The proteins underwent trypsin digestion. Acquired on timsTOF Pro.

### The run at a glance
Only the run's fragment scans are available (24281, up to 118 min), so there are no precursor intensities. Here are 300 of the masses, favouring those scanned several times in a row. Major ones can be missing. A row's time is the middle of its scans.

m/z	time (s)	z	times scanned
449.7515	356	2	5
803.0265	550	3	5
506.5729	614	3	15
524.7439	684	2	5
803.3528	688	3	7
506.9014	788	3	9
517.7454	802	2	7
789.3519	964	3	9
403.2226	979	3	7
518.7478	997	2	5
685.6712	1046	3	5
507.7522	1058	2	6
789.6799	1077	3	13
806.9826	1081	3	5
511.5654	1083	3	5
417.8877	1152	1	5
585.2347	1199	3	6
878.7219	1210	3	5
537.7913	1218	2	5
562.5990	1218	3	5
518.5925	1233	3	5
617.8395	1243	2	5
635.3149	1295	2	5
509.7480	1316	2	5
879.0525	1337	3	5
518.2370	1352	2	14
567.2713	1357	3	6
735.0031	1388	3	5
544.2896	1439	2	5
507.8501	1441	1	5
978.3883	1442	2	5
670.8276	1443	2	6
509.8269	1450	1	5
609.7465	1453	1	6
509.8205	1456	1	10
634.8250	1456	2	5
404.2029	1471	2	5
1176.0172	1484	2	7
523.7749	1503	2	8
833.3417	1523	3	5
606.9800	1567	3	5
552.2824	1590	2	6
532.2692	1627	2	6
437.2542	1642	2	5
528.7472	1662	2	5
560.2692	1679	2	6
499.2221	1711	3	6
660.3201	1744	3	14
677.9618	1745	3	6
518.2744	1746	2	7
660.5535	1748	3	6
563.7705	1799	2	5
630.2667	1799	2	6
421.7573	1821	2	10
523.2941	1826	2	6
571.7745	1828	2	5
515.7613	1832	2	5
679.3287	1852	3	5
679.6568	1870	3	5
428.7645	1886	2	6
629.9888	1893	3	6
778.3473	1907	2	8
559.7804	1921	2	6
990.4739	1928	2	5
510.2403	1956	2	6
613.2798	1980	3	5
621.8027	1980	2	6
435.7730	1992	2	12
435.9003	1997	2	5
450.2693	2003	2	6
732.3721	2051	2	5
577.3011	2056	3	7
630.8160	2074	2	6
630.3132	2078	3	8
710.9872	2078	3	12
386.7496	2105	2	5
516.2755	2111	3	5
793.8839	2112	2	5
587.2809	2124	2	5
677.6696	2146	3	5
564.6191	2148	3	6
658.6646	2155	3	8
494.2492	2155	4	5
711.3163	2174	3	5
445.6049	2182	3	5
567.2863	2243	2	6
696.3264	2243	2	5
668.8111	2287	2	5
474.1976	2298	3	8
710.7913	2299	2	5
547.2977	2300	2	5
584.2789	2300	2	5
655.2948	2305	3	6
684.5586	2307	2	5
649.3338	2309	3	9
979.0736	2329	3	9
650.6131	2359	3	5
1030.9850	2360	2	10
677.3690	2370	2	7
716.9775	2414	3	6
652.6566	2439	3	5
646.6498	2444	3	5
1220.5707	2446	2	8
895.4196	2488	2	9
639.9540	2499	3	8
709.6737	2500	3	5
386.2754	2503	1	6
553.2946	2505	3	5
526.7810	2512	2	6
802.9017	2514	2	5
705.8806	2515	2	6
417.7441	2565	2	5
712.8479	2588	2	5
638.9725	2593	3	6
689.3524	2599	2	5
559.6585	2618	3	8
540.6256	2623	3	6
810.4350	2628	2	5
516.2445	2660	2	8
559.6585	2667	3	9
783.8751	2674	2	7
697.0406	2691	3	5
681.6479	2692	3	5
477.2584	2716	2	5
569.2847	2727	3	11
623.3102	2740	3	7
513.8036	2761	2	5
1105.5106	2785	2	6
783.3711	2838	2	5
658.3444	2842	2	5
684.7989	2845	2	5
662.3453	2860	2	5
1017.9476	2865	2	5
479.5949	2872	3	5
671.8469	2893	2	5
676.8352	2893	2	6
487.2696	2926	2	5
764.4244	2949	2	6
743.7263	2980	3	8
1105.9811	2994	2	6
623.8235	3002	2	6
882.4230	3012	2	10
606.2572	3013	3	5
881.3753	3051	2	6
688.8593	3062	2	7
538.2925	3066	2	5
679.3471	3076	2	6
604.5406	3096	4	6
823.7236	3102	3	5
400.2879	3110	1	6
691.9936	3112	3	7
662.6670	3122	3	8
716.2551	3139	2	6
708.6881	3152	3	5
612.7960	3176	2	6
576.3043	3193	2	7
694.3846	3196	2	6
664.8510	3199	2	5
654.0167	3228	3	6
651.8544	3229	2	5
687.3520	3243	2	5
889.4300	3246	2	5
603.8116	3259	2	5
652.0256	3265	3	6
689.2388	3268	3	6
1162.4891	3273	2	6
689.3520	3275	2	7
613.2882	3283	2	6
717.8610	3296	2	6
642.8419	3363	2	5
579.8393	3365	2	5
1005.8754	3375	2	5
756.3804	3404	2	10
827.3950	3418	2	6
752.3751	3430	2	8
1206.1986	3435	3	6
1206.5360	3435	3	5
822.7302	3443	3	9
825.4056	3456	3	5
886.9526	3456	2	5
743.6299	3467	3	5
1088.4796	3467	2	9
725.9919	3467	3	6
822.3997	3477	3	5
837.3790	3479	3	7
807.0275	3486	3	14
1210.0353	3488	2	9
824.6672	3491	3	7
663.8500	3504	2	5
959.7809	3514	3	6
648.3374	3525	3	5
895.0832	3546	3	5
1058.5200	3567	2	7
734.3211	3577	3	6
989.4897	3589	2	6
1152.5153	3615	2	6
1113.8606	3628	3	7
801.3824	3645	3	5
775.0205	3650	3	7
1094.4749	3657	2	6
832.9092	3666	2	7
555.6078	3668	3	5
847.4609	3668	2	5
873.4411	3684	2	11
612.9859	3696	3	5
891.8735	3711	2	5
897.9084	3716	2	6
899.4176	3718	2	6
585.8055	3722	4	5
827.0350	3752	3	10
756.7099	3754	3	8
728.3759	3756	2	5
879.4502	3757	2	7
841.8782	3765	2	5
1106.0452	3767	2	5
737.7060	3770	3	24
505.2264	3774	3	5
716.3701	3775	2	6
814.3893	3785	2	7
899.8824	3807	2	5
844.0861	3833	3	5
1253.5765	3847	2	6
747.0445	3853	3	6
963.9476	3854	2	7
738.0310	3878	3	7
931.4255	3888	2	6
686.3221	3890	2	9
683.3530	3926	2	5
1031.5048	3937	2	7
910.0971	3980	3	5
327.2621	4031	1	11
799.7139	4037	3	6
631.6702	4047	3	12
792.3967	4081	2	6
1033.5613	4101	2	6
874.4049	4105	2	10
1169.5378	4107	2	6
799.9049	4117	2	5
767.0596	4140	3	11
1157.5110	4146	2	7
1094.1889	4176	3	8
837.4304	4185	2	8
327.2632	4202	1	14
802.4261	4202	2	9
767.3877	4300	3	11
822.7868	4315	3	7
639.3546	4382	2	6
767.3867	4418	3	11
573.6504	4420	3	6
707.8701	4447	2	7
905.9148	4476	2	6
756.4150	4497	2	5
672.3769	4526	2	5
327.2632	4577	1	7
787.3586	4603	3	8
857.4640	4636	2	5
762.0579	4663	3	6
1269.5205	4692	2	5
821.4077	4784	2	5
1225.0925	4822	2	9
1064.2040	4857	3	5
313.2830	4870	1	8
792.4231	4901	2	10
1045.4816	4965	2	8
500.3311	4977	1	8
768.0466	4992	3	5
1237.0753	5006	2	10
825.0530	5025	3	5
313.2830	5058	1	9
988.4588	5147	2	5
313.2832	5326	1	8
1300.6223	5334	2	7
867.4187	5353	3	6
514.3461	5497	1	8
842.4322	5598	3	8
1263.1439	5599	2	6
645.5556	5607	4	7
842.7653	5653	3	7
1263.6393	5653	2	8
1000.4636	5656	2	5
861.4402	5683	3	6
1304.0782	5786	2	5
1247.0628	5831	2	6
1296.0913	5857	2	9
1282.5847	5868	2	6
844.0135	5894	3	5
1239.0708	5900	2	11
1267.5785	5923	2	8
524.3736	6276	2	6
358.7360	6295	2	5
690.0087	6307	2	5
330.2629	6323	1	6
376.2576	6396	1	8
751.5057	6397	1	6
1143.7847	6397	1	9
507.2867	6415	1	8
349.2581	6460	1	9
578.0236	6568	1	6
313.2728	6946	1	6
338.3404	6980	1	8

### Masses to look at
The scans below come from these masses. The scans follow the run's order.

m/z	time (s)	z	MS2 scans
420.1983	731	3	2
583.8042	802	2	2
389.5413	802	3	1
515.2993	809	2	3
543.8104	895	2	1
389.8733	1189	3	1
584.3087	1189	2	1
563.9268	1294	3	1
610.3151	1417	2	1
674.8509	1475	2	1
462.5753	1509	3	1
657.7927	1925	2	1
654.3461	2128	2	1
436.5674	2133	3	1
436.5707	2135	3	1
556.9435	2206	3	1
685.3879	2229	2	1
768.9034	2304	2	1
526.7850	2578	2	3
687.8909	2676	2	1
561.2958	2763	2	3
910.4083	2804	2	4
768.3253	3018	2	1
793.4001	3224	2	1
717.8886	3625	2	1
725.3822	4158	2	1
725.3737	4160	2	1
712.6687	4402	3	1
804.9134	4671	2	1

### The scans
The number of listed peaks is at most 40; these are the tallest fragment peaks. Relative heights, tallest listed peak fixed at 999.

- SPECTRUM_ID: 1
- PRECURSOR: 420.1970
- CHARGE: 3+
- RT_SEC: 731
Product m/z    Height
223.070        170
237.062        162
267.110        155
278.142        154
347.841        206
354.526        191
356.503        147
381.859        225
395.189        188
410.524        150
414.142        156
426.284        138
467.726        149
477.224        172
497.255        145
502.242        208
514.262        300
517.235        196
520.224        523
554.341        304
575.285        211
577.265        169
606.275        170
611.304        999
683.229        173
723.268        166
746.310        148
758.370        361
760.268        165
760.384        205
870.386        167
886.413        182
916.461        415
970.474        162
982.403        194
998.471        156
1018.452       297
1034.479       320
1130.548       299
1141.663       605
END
Putative peptide: GAPM[+15.9949]QFPEHTK 0.99
Assigned peaks:
* 514.262 = y4
* 611.304 = y5
* 758.370 = y6
* 886.413 = y7
* 517.235 = y8²⁺
* 746.310 = int(PM[+15.9949]QFPE)

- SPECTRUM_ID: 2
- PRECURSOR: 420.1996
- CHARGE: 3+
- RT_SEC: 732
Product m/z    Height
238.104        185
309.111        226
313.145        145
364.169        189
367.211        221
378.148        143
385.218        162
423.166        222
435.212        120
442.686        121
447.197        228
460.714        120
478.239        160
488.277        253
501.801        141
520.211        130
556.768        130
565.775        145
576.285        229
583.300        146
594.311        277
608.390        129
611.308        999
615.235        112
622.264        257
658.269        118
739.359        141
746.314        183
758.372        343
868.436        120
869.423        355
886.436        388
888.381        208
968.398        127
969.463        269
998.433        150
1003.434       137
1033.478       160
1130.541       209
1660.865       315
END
Putative peptide: GAPM[+15.9949]QFPEHTK 0.99
Assigned peaks:
* 385.218 = y3
* 611.308 = y5
* 758.372 = y6
* 886.436 = y7
* 1033.478 = y8
* 1130.541 = y9
* 565.775 = y9²⁺
* 367.211 = y3-H2O
* 868.436 = y7-H2O
* 869.423 = y7-NH3
* 435.212 = y7-NH3²⁺
* 556.768 = y9-H2O²⁺
* 423.166 = int(M[+15.9949]QF)
* 746.314 = int(PM[+15.9949]QFPE)

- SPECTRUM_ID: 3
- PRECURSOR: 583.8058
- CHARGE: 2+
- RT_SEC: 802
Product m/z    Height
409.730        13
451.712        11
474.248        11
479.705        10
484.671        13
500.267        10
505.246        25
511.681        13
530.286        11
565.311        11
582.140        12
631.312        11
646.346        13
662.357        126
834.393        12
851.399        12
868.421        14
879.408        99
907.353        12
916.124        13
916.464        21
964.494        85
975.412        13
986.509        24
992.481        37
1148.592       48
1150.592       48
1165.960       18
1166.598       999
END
Putative peptide: YANRPGGYIR 0.99
Assigned peaks:
* 565.311 = y5
* 662.357 = y6
* 409.730 = y7²⁺
* 505.246 = b4
* 879.408 = b8
* 992.481 = b9
* 986.509 = y9-NH3
* 964.494 = a9
* 1166.598 = parent

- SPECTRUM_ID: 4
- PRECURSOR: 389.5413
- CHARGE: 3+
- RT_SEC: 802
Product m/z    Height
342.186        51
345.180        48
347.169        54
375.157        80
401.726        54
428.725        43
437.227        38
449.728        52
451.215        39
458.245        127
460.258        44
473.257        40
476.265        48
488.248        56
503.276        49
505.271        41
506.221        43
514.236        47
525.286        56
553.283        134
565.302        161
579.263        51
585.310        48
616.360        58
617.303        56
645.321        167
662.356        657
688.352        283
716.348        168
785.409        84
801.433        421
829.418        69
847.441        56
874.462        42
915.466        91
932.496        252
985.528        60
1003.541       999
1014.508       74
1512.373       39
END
Putative peptide: YANRPGGYIR 0.95
Assigned peaks:
* 565.302 = y5
* 662.356 = y6
* 932.496 = y8
* 1003.541 = y9
* 716.348 = b7
* 645.321 = y6-NH3
* 801.433 = y7-NH3
* 915.466 = y8-NH3
* 458.245 = y8-NH3²⁺
* 342.186 = int(ANR)
* 488.248 = int(PGGYI)

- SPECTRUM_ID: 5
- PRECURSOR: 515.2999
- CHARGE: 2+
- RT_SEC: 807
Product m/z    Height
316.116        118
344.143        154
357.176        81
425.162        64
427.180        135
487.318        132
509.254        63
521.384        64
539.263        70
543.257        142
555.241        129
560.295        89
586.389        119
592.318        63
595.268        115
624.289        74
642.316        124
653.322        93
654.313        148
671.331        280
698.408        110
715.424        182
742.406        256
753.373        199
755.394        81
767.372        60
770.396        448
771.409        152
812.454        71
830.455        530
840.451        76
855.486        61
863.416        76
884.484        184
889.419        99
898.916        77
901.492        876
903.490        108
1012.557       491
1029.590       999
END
Putative peptide: KADEVQVLK 0.99
Assigned peaks:
* 487.318 = y4
* 586.389 = y5
* 715.424 = y6
* 830.455 = y7
* 901.492 = y8
* 671.331 = b6
* 770.396 = b7
* 698.408 = y6-NH3
* 812.454 = y7-H2O
* 427.180 = b4-NH3
* 653.322 = b6-H2O
* 654.313 = b6-NH3
* 753.373 = b7-NH3
* 742.406 = a7
* 1029.590 = parent
* 344.143 = int(DEV)
* 357.176 = int(EVQ)

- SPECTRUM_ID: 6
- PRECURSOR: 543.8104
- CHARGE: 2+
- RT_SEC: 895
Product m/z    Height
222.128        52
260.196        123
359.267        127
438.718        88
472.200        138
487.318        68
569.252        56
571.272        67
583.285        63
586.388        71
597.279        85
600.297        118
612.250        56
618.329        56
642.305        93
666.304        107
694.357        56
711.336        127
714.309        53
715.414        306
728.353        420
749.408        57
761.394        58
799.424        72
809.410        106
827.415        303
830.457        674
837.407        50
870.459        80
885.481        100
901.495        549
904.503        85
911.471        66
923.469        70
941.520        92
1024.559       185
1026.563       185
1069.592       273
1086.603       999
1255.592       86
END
Compared with scan 5, this peptide measures about 57.02 Da heavier. Recurring here: scan 5's y4, y5, y7 and y8. Shifted by that mass: that scan's b6 to 728.353, b7 to 827.415.
Putative peptide: [+57.0215]-KADEVQVLK 0.85; K[+57.0215]ADEVQVLK 0.05
Positional isomers that this scan does not fully resolve.
Assigned peaks, taking the likeliest candidate:
* 260.196 = y2
* 359.267 = y3
* 487.318 = y4
* 586.388 = y5
* 830.457 = y7
* 901.495 = y8
* 600.297 = b5
* 728.353 = b6
* 827.415 = b7
* 711.336 = b6-NH3
* 809.410 = b7-H2O
* 923.469 = b8-NH3
* 799.424 = a7
* 1086.603 = parent
* 472.200 = int(DEVQ)

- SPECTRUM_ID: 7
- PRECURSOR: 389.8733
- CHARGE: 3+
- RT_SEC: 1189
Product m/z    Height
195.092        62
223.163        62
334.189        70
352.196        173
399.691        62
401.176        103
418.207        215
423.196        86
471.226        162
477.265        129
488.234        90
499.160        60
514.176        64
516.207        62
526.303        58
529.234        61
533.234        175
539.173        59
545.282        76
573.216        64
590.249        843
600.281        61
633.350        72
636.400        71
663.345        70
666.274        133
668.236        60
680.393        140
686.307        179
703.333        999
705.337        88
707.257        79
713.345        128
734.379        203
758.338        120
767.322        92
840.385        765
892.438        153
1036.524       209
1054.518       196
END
Putative peptide: LLTHLGDNER 0.99
Assigned peaks:
* 418.207 = y3
* 533.234 = y4
* 590.249 = y5
* 703.333 = y6
* 840.385 = y7
* 471.226 = y8²⁺
* 1054.518 = y9
* 401.176 = y3-NH3
* 516.207 = y4-NH3
* 573.216 = y5-NH3
* 686.307 = y6-NH3
* 1036.524 = y9-H2O
* 352.196 = int(LTH)
* 423.196 = int(HLGD)

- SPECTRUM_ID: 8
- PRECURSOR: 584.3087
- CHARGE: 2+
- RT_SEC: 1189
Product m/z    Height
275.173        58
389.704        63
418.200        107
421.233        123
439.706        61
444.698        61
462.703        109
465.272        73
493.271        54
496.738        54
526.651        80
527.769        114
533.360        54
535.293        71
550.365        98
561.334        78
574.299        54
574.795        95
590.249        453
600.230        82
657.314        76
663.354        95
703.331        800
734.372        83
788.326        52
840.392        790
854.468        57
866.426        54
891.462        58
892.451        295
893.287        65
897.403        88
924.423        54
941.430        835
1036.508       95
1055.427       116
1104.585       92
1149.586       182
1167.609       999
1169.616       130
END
Same neutral mass as scan 7, in a different charge state and at about the same time. Recurring here: scan 7's y3, y5, y6 and y7.
Putative peptide: LLTHLGDNER 0.99
Assigned peaks:
* 418.200 = y3
* 590.249 = y5
* 703.331 = y6
* 840.392 = y7
* 941.430 = y8
* 527.769 = y9²⁺
* 465.272 = b4
* 924.423 = y8-NH3
* 462.703 = y8-NH3²⁺
* 1036.508 = y9-H2O
* 1167.609 = parent

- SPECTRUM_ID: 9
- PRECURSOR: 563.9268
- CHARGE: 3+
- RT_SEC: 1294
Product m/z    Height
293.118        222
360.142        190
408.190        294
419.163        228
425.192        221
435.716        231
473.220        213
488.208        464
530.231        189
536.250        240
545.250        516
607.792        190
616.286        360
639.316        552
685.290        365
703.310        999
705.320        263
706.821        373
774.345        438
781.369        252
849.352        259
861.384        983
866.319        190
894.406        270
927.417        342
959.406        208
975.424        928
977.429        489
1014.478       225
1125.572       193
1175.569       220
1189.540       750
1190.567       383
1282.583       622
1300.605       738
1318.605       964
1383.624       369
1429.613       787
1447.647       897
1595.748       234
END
Putative peptide: ELEETLNSASAHNM[+15.9949]K 0.99
Assigned peaks:
* 408.190 = y3
* 545.250 = y4
* 616.286 = y5
* 703.310 = y6
* 774.345 = y7
* 861.384 = y8
* 975.424 = y9
* 488.208 = y9²⁺
* 1189.540 = y11
* 1318.605 = y12
* 1447.647 = y13
* 1282.583 = b12
* 639.316 = y6-CH4SO
* 536.250 = y10-NH3²⁺
* 1300.605 = y12-H2O
* 1429.613 = y13-H2O
* 473.220 = int(LEET)

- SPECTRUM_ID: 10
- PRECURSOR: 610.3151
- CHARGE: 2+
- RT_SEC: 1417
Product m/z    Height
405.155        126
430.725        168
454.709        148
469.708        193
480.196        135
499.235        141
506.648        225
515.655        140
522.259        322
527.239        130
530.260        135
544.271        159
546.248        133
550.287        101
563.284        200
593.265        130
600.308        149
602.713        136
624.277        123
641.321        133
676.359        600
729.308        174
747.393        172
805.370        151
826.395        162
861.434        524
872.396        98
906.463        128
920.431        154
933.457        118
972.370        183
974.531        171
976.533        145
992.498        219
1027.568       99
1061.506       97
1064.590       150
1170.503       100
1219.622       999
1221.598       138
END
Putative peptide: SSAINALTNNSK 0.90
Assigned peaks:
* 563.284 = y5
* 676.359 = y6
* 747.393 = y7
* 861.434 = y8
* 974.531 = y9
* 544.271 = b6
* 546.248 = y5-NH3
* 1027.568 = y10-H2O
* 527.239 = b6-NH3
* 1219.622 = parent

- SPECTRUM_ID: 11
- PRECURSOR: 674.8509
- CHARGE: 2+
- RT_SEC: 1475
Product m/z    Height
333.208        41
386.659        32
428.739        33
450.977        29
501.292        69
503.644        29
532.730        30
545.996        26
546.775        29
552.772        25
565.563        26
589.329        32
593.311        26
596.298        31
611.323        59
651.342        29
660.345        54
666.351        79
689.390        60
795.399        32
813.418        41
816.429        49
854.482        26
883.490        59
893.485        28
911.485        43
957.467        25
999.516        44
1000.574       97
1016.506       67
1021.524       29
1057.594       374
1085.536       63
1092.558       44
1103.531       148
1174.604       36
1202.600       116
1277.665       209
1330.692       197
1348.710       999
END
Putative peptide: AGYGPTIRAESVK 0.90
Assigned peaks:
* 333.208 = y3
* 689.390 = y6
* 1000.574 = y9
* 1057.594 = y10
* 1277.665 = y12
* 660.345 = b7
* 816.429 = b8
* 1016.506 = b10
* 1103.531 = b11
* 1202.600 = b12
* 1085.536 = b11-H2O
* 1174.604 = a12
* 666.351 = parent-NH3²⁺
* 1348.710 = parent

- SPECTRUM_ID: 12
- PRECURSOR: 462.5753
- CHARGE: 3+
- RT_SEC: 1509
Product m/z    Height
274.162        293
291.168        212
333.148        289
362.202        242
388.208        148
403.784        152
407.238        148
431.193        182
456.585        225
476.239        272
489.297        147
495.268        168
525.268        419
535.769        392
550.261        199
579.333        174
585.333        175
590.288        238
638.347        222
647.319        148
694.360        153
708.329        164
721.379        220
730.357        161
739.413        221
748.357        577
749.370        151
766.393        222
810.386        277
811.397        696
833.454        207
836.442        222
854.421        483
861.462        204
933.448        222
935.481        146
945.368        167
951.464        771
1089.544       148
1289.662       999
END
Putative peptide: PTVHPDTLYAGSK 0.99
Assigned peaks:
* 291.168 = y3
* 362.202 = y4
* 525.268 = y5
* 638.347 = y6
* 739.413 = y7
* 854.421 = y8
* 951.464 = y9
* 476.239 = y9²⁺
* 647.319 = b6
* 748.357 = b7
* 861.462 = b8
* 721.379 = y7-H2O
* 535.769 = y10-H2O²⁺
* 730.357 = b7-H2O
* 833.454 = a8

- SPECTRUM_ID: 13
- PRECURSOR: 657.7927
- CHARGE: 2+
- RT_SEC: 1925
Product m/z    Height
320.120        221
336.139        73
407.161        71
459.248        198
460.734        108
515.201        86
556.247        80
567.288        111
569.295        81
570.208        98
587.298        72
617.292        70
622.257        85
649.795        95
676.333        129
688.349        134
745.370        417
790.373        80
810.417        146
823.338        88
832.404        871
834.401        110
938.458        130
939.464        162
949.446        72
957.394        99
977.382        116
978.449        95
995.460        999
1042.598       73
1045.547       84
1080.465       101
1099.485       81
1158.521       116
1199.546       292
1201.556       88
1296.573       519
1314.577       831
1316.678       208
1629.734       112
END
Putative peptide: DGFYSGTQFHR 0.99
Assigned peaks:
* 459.248 = y3
* 587.298 = y4
* 688.349 = y5
* 745.370 = y6
* 832.404 = y7
* 995.460 = y8
* 1199.546 = y10
* 320.120 = b3
* 570.208 = b5
* 978.449 = y8-NH3
* 1314.577 = parent

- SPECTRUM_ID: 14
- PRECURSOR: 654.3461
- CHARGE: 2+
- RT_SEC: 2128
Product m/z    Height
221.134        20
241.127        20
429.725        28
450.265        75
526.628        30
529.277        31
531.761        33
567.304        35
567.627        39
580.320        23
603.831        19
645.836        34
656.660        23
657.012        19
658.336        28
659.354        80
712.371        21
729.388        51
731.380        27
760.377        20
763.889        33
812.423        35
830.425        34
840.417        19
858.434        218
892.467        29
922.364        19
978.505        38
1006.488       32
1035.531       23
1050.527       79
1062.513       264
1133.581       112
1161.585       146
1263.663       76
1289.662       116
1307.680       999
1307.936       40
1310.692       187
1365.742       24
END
Putative peptide: TRASLEAEFGVK 0.99
Assigned peaks:
* 450.265 = y4
* 892.467 = y8
* 1050.527 = y10
* 603.831 = y11²⁺
* 658.336 = b6
* 729.388 = b7
* 858.434 = b8
* 429.725 = b8²⁺
* 1062.513 = b10
* 531.761 = b10²⁺
* 1161.585 = b11
* 241.127 = b2-NH3
* 712.371 = b7-NH3
* 840.417 = b8-H2O
* 645.836 = parent-NH3²⁺
* 1307.680 = parent

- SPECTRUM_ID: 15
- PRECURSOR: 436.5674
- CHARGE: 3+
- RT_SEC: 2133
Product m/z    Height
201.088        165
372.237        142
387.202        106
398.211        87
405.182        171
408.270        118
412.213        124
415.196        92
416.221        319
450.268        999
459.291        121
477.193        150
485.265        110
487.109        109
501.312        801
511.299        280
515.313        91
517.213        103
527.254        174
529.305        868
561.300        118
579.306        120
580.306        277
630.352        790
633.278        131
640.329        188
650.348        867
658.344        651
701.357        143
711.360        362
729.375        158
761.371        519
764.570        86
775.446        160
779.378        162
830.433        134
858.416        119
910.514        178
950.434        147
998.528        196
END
The same neutral mass as scan 14, at another charge and at about the same time. Recurring here: scan 14's b6, b7, b8 and y4.
Putative peptide: TRASLEAEFGVK 0.90
Assigned peaks:
* 450.268 = y4
* 579.306 = y5
* 650.348 = y6
* 779.378 = y7
* 416.221 = b4
* 529.305 = b5
* 658.344 = b6
* 729.375 = b7
* 858.416 = b8
* 561.300 = y5-H2O
* 761.371 = y7-H2O
* 398.211 = b4-H2O
* 511.299 = b5-H2O
* 640.329 = b6-H2O
* 711.360 = b7-H2O
* 501.312 = a5
* 630.352 = a6
* 477.193 = int(EAEF)

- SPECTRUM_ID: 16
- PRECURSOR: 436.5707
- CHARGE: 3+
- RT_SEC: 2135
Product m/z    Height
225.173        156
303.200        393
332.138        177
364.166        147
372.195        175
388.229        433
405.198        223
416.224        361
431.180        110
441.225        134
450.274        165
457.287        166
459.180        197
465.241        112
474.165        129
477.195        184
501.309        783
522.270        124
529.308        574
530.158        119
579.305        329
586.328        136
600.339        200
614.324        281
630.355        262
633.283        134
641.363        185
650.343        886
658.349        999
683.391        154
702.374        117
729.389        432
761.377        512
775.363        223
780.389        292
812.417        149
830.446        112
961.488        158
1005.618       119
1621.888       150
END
Same precursor as scan 15 and at about the same time. Shared peaks include that scan's b4, b5, b6, b7, y4, y5 and y6.
Putative peptide: TRASLEAEFGVK 0.99
Assigned peaks:
* 303.200 = y3
* 450.274 = y4
* 579.305 = y5
* 650.343 = y6
* 416.224 = b4
* 529.308 = b5
* 658.349 = b6
* 729.389 = b7
* 761.377 = y7-H2O
* 961.488 = y9-H2O
* 388.229 = a4
* 501.309 = a5
* 630.355 = a6
* 477.195 = int(EAEF)

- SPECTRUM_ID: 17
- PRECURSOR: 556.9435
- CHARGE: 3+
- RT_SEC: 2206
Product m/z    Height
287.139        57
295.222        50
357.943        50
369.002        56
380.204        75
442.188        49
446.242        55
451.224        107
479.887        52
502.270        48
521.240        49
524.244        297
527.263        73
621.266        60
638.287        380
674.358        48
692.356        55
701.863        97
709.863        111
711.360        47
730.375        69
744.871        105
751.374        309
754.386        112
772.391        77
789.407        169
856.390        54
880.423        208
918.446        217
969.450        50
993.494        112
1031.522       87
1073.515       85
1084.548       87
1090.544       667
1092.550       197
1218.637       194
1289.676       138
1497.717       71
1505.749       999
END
Putative peptide: YSEAKPIELNYGER 0.99
Assigned peaks:
* 524.244 = y4
* 638.287 = y5
* 751.374 = y6
* 880.423 = y7
* 993.494 = y8
* 1090.544 = y9
* 1218.637 = y10
* 1289.676 = y11
* 709.863 = y12²⁺
* 1505.749 = y13
* 789.407 = b7
* 918.446 = b8
* 1031.522 = b9
* 621.266 = y5-NH3
* 1073.515 = y9-NH3
* 744.871 = y13-NH3²⁺
* 772.391 = b7-NH3
* 730.375 = int(PIELNY)

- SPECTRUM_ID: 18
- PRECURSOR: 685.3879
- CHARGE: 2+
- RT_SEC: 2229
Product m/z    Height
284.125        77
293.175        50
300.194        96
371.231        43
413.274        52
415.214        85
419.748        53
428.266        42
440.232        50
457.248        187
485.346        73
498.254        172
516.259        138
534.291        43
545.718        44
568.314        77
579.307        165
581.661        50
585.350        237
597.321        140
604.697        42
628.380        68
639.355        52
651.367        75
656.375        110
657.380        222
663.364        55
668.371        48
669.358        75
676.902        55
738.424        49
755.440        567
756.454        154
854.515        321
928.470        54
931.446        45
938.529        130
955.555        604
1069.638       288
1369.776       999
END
Putative peptide: DSVLTVVAKPNAR 0.99
Assigned peaks:
* 457.248 = y4
* 585.350 = y5
* 656.375 = y6
* 755.440 = y7
* 854.515 = y8
* 955.555 = y9
* 415.214 = b4
* 516.259 = b5
* 568.314 = y5-NH3
* 639.355 = y6-NH3
* 738.424 = y7-NH3
* 938.529 = y9-NH3
* 284.125 = b3-H2O
* 498.254 = b5-H2O
* 597.321 = b6-H2O
* 413.274 = int(VLTV)

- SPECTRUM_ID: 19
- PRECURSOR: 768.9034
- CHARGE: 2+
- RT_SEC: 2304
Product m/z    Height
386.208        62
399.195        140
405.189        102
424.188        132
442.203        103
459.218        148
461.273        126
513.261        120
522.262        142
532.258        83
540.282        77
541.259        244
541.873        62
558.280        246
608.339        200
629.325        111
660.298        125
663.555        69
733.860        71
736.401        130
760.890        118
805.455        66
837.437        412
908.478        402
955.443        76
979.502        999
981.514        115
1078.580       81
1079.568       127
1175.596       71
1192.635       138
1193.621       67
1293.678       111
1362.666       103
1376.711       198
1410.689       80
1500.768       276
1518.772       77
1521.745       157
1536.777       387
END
Putative peptide: AATTNVAATQFAVSGK 0.99
Assigned peaks:
* 461.273 = y5
* 608.339 = y6
* 736.401 = y7
* 837.437 = y8
* 908.478 = y9
* 979.502 = y10
* 1078.580 = y11
* 1192.635 = y12
* 1293.678 = y13
* 459.218 = b5
* 558.280 = b6
* 629.325 = b7
* 1175.596 = y12-NH3
* 1376.711 = y14-H2O
* 540.282 = b6-H2O
* 541.259 = b6-NH3

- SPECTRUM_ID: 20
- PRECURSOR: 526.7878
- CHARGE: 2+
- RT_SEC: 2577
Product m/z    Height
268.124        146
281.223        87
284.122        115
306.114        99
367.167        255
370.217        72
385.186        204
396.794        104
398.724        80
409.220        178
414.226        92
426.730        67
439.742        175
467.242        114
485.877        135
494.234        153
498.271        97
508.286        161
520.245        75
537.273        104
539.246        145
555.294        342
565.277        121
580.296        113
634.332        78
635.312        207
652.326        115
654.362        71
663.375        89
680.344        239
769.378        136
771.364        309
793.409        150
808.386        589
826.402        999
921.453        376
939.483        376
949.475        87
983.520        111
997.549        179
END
Putative peptide: LLGDVGIHTQ 0.99
Assigned peaks:
* 385.186 = y3
* 498.271 = y4
* 555.294 = y5
* 654.362 = y6
* 826.402 = y8
* 409.220 = int(GIHT)

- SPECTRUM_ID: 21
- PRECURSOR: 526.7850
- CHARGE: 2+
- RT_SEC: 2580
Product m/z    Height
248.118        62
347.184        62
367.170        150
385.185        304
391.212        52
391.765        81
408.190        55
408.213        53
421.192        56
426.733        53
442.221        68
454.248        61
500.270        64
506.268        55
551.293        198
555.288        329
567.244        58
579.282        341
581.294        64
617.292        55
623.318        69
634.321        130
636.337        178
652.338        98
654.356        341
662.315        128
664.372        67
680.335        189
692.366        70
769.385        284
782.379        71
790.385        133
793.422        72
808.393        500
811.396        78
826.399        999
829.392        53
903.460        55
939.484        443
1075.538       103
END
The same precursor as scan 20 and at about the same time. Recurring here: scan 20's y3, y5, y6 and y8.
Putative peptide: LLGDVGIHTQ 0.99
Assigned peaks:
* 385.185 = y3
* 555.288 = y5
* 654.356 = y6
* 769.385 = y7
* 826.399 = y8
* 939.484 = y9
* 367.170 = y3-H2O
* 636.337 = y6-H2O
* 808.393 = y8-H2O

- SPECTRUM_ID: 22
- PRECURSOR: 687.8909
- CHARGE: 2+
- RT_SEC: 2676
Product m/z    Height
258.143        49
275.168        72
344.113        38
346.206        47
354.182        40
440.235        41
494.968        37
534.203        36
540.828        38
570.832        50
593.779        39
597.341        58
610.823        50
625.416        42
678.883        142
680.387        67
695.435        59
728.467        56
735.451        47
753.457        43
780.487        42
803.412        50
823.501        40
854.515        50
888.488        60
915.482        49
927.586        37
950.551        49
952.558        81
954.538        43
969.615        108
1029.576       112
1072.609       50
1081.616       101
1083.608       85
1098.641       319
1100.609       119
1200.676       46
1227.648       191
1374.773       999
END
Putative peptide: VLSLDMGSLIAGAK 0.60; other 0.40
Assigned peaks:
* 275.168 = y3
* 346.206 = y4
* 803.412 = b8
* 1029.576 = b10
* 1100.609 = b11
* 258.143 = y3-NH3
* 1072.609 = a11
* 678.883 = parent-H2O²⁺
* 1374.773 = parent

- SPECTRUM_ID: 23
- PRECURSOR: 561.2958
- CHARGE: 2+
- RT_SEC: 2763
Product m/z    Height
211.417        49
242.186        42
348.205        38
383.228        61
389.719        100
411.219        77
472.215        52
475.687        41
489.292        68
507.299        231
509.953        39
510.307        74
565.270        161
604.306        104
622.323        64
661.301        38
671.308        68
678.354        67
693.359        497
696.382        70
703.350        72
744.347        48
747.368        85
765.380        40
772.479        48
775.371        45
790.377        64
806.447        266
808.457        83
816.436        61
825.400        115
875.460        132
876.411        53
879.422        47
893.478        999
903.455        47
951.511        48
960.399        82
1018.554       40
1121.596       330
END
Putative peptide: unassigned

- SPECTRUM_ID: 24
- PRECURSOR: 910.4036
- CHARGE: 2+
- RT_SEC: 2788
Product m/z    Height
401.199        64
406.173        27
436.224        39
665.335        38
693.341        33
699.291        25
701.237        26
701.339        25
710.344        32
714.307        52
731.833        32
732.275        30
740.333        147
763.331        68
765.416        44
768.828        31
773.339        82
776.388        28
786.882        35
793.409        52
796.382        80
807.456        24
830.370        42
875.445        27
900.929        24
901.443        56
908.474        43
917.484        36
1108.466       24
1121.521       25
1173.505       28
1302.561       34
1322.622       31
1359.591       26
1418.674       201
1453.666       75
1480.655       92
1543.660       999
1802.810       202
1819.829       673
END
Putative peptide: YIPSGEQM[+15.9949]AIYDAAM[+15.9949]K 0.90
Assigned peaks:
* 436.224 = y4
* 714.307 = y6
* 1173.505 = y10
* 1302.561 = y11
* 1359.591 = y12
* 1543.660 = y14
* 763.331 = y14-H2O²⁺

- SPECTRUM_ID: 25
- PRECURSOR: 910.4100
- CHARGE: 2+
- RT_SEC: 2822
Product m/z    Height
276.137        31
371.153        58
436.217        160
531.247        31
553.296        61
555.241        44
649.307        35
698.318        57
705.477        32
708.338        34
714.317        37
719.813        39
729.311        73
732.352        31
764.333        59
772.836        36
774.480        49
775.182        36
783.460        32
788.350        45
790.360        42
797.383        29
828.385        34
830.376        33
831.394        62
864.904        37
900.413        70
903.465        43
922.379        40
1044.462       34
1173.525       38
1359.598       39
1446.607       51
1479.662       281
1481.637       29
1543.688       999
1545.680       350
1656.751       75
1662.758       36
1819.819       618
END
Same precursor as scan 24. The peaks in common include that scan's y4, y6, y10, y12 and y14.
Putative peptide: YIPSGEQM[+15.9949]AIYDAAM[+15.9949]K 0.90
Assigned peaks:
* 436.217 = y4
* 714.317 = y6
* 1173.525 = y10
* 1359.598 = y12
* 1446.607 = y13
* 1543.688 = y14
* 1656.751 = y15
* 276.137 = y2-H2O
* 1819.819 = parent
* 371.153 = int(PSGE)

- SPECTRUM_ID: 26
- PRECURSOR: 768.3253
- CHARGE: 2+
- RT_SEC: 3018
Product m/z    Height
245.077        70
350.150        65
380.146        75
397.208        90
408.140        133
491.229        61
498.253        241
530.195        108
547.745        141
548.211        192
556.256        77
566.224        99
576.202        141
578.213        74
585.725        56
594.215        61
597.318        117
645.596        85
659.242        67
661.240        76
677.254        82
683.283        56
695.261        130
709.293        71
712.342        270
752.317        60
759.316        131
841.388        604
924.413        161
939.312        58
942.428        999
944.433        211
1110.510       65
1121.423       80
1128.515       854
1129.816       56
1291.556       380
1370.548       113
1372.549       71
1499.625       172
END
Putative peptide: EDYWTEDVTYSK 0.99
Assigned peaks:
* 397.208 = y3
* 498.253 = y4
* 597.318 = y5
* 712.342 = y6
* 841.388 = y7
* 942.428 = y8
* 1128.515 = y9
* 1291.556 = y10
* 245.077 = b2
* 408.140 = b3
* 594.215 = b4
* 695.261 = b5
* 939.312 = b7
* 924.413 = y8-H2O
* 1110.510 = y9-H2O
* 556.256 = y9-NH3²⁺
* 576.202 = b4-H2O
* 677.254 = b5-H2O
* 1121.423 = b9-H2O
* 380.146 = a3
* 566.224 = a4
* 759.316 = parent-H2O²⁺
* 350.150 = int(YW)

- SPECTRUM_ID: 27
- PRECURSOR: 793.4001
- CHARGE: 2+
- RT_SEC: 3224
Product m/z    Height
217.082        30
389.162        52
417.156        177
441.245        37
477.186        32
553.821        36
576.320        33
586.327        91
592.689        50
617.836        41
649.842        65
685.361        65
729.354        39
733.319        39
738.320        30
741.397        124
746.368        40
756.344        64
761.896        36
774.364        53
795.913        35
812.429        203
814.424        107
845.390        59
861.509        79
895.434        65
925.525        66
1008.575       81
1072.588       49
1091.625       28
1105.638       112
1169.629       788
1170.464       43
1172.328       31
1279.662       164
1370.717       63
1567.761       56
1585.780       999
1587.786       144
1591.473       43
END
Putative peptide: TDAEPFIATFAM[+15.9949]KK 0.99
Assigned peaks:
* 741.397 = y6
* 812.429 = y7
* 925.525 = y8
* 1072.588 = y9
* 1169.629 = y10
* 649.842 = y11²⁺
* 685.361 = y12²⁺
* 217.082 = b2
* 417.156 = b4
* 774.364 = b7
* 845.390 = b8
* 1105.638 = y10-CH4SO
* 576.320 = y10-H2O²⁺
* 756.344 = b7-H2O
* 389.162 = a4
* 746.368 = a7
* 1585.780 = parent

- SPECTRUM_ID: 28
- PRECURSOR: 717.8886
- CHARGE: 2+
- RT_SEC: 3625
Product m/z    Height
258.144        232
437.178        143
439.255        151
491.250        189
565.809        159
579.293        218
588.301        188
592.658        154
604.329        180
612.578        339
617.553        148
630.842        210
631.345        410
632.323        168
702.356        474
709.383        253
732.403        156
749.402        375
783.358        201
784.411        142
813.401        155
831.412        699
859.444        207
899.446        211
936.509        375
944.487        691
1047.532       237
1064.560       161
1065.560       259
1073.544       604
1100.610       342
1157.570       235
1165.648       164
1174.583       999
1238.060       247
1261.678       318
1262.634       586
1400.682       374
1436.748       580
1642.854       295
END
Putative peptide: FLTELQAQLDEK 0.90
Assigned peaks:
* 632.323 = y5
* 831.412 = y7
* 944.487 = y8
* 1073.544 = y9
* 1174.583 = y10
* 491.250 = b4
* 604.329 = b5
* 732.403 = b6
* 258.144 = y2-H2O
* 813.401 = y7-H2O
* 1157.570 = y10-NH3
* 579.293 = y10-NH3²⁺

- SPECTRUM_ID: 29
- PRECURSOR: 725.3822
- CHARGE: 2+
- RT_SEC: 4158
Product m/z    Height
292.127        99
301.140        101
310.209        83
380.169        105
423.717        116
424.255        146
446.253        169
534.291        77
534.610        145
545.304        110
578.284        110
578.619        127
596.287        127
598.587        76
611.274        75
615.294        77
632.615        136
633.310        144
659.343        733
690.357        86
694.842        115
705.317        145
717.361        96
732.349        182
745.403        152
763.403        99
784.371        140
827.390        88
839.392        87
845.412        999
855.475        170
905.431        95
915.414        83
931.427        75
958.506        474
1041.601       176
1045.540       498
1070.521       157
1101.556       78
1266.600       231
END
Putative peptide: ALGYSLWNLQER 0.99
Assigned peaks:
* 545.304 = y4
* 659.343 = y5
* 845.412 = y6
* 958.506 = y7
* 1045.540 = y8
* 633.310 = y10²⁺
* 905.431 = b8
* 596.287 = y9-NH3²⁺

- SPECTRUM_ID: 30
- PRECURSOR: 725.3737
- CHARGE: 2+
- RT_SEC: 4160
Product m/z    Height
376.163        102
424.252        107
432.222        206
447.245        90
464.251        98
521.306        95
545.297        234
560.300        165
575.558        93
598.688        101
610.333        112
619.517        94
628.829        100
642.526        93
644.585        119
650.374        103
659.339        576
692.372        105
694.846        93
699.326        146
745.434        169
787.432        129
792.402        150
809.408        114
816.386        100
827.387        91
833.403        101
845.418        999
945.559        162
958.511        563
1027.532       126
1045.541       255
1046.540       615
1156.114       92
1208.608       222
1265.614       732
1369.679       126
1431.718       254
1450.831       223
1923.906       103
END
The same precursor as scan 29 and at about the same time. The peaks in common include scan 29's y4, y5, y6, y7 and y8.
Putative peptide: ALGYSLWNLQER 0.99
Assigned peaks:
* 432.222 = y3
* 545.297 = y4
* 659.339 = y5
* 845.418 = y6
* 958.511 = y7
* 1045.541 = y8
* 1208.608 = y9
* 1265.614 = y10
* 1027.532 = y8-H2O

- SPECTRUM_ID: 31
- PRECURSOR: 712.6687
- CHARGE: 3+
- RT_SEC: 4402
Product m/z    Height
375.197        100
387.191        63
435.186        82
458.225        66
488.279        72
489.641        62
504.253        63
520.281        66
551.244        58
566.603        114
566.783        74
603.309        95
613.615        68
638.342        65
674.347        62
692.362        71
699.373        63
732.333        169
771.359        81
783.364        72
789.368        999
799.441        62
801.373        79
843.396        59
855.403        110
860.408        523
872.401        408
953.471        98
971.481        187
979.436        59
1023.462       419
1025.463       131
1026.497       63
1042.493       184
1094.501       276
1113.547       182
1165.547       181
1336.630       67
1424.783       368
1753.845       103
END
Putative peptide: GSLQQASEAVAAYAGEDLAER 0.99
Assigned peaks:
* 375.197 = y3
* 488.279 = y4
* 603.309 = y5
* 789.368 = y7
* 860.408 = y8
* 1023.462 = y9
* 1094.501 = y10
* 1165.547 = y11
* 801.373 = b8
* 872.401 = b9
* 971.481 = b10
* 1042.493 = b11
* 1113.547 = b12
* 771.359 = y7-H2O
* 843.396 = y8-NH3
* 783.364 = b8-H2O
* 953.471 = b10-H2O

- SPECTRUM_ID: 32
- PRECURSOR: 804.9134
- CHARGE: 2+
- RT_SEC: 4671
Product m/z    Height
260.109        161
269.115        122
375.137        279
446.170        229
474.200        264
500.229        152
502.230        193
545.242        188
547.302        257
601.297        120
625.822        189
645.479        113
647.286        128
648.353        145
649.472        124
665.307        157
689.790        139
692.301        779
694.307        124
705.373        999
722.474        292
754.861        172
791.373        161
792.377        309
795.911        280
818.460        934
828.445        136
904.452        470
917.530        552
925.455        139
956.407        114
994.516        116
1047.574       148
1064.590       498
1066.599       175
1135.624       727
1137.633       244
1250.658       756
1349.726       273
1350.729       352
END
Putative peptide: VC[+57.0215]VDAFVIGTALSEK 0.99
Assigned peaks:
* 547.302 = y5
* 648.353 = y6
* 705.373 = y7
* 818.460 = y8
* 917.530 = y9
* 1064.590 = y10
* 1135.624 = y11
* 1250.658 = y12
* 1349.726 = y13
* 260.109 = b2
* 474.200 = b4
* 545.242 = b5
* 692.301 = b6
* 791.373 = b7
* 904.452 = b8
* 1047.574 = y10-NH3
* 795.911 = parent-H2O²⁺
* 446.170 = int(C[+57.0215]VDA)
* 1350.729 = y13 iso1

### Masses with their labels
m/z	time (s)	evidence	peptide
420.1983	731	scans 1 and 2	GAPM[+15.9949]QFPEHTK
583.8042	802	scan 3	YANRPGGYIR
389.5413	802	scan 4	YANRPGGYIR
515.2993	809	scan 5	KADEVQVLK
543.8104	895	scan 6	[+57.0215]-KADEVQVLK (site uncertain)
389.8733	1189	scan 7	LLTHLGDNER
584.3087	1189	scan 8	LLTHLGDNER
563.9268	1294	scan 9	ELEETLNSASAHNM[+15.9949]K
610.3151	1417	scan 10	SSAINALTNNSK
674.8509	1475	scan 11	AGYGPTIRAESVK
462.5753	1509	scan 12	PTVHPDTLYAGSK
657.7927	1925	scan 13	DGFYSGTQFHR
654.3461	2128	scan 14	TRASLEAEFGVK
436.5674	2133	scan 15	TRASLEAEFGVK
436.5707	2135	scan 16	TRASLEAEFGVK
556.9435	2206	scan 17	YSEAKPIELNYGER
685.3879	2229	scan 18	DSVLTVVAKPNAR
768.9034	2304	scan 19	AATTNVAATQFAVSGK
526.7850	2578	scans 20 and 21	LLGDVGIHTQ
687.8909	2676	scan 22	VLSLDMGSLIAGAK (uncertain)
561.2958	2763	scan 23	not assigned
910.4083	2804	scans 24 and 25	YIPSGEQM[+15.9949]AIYDAAM[+15.9949]K
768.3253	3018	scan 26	EDYWTEDVTYSK
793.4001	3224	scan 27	TDAEPFIATFAM[+15.9949]KK
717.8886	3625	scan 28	FLTELQAQLDEK
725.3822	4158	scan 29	ALGYSLWNLQER
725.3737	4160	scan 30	ALGYSLWNLQER
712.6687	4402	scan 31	GSLQQASEAVAAYAGEDLAER
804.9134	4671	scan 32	VC[+57.0215]VDAFVIGTALSEK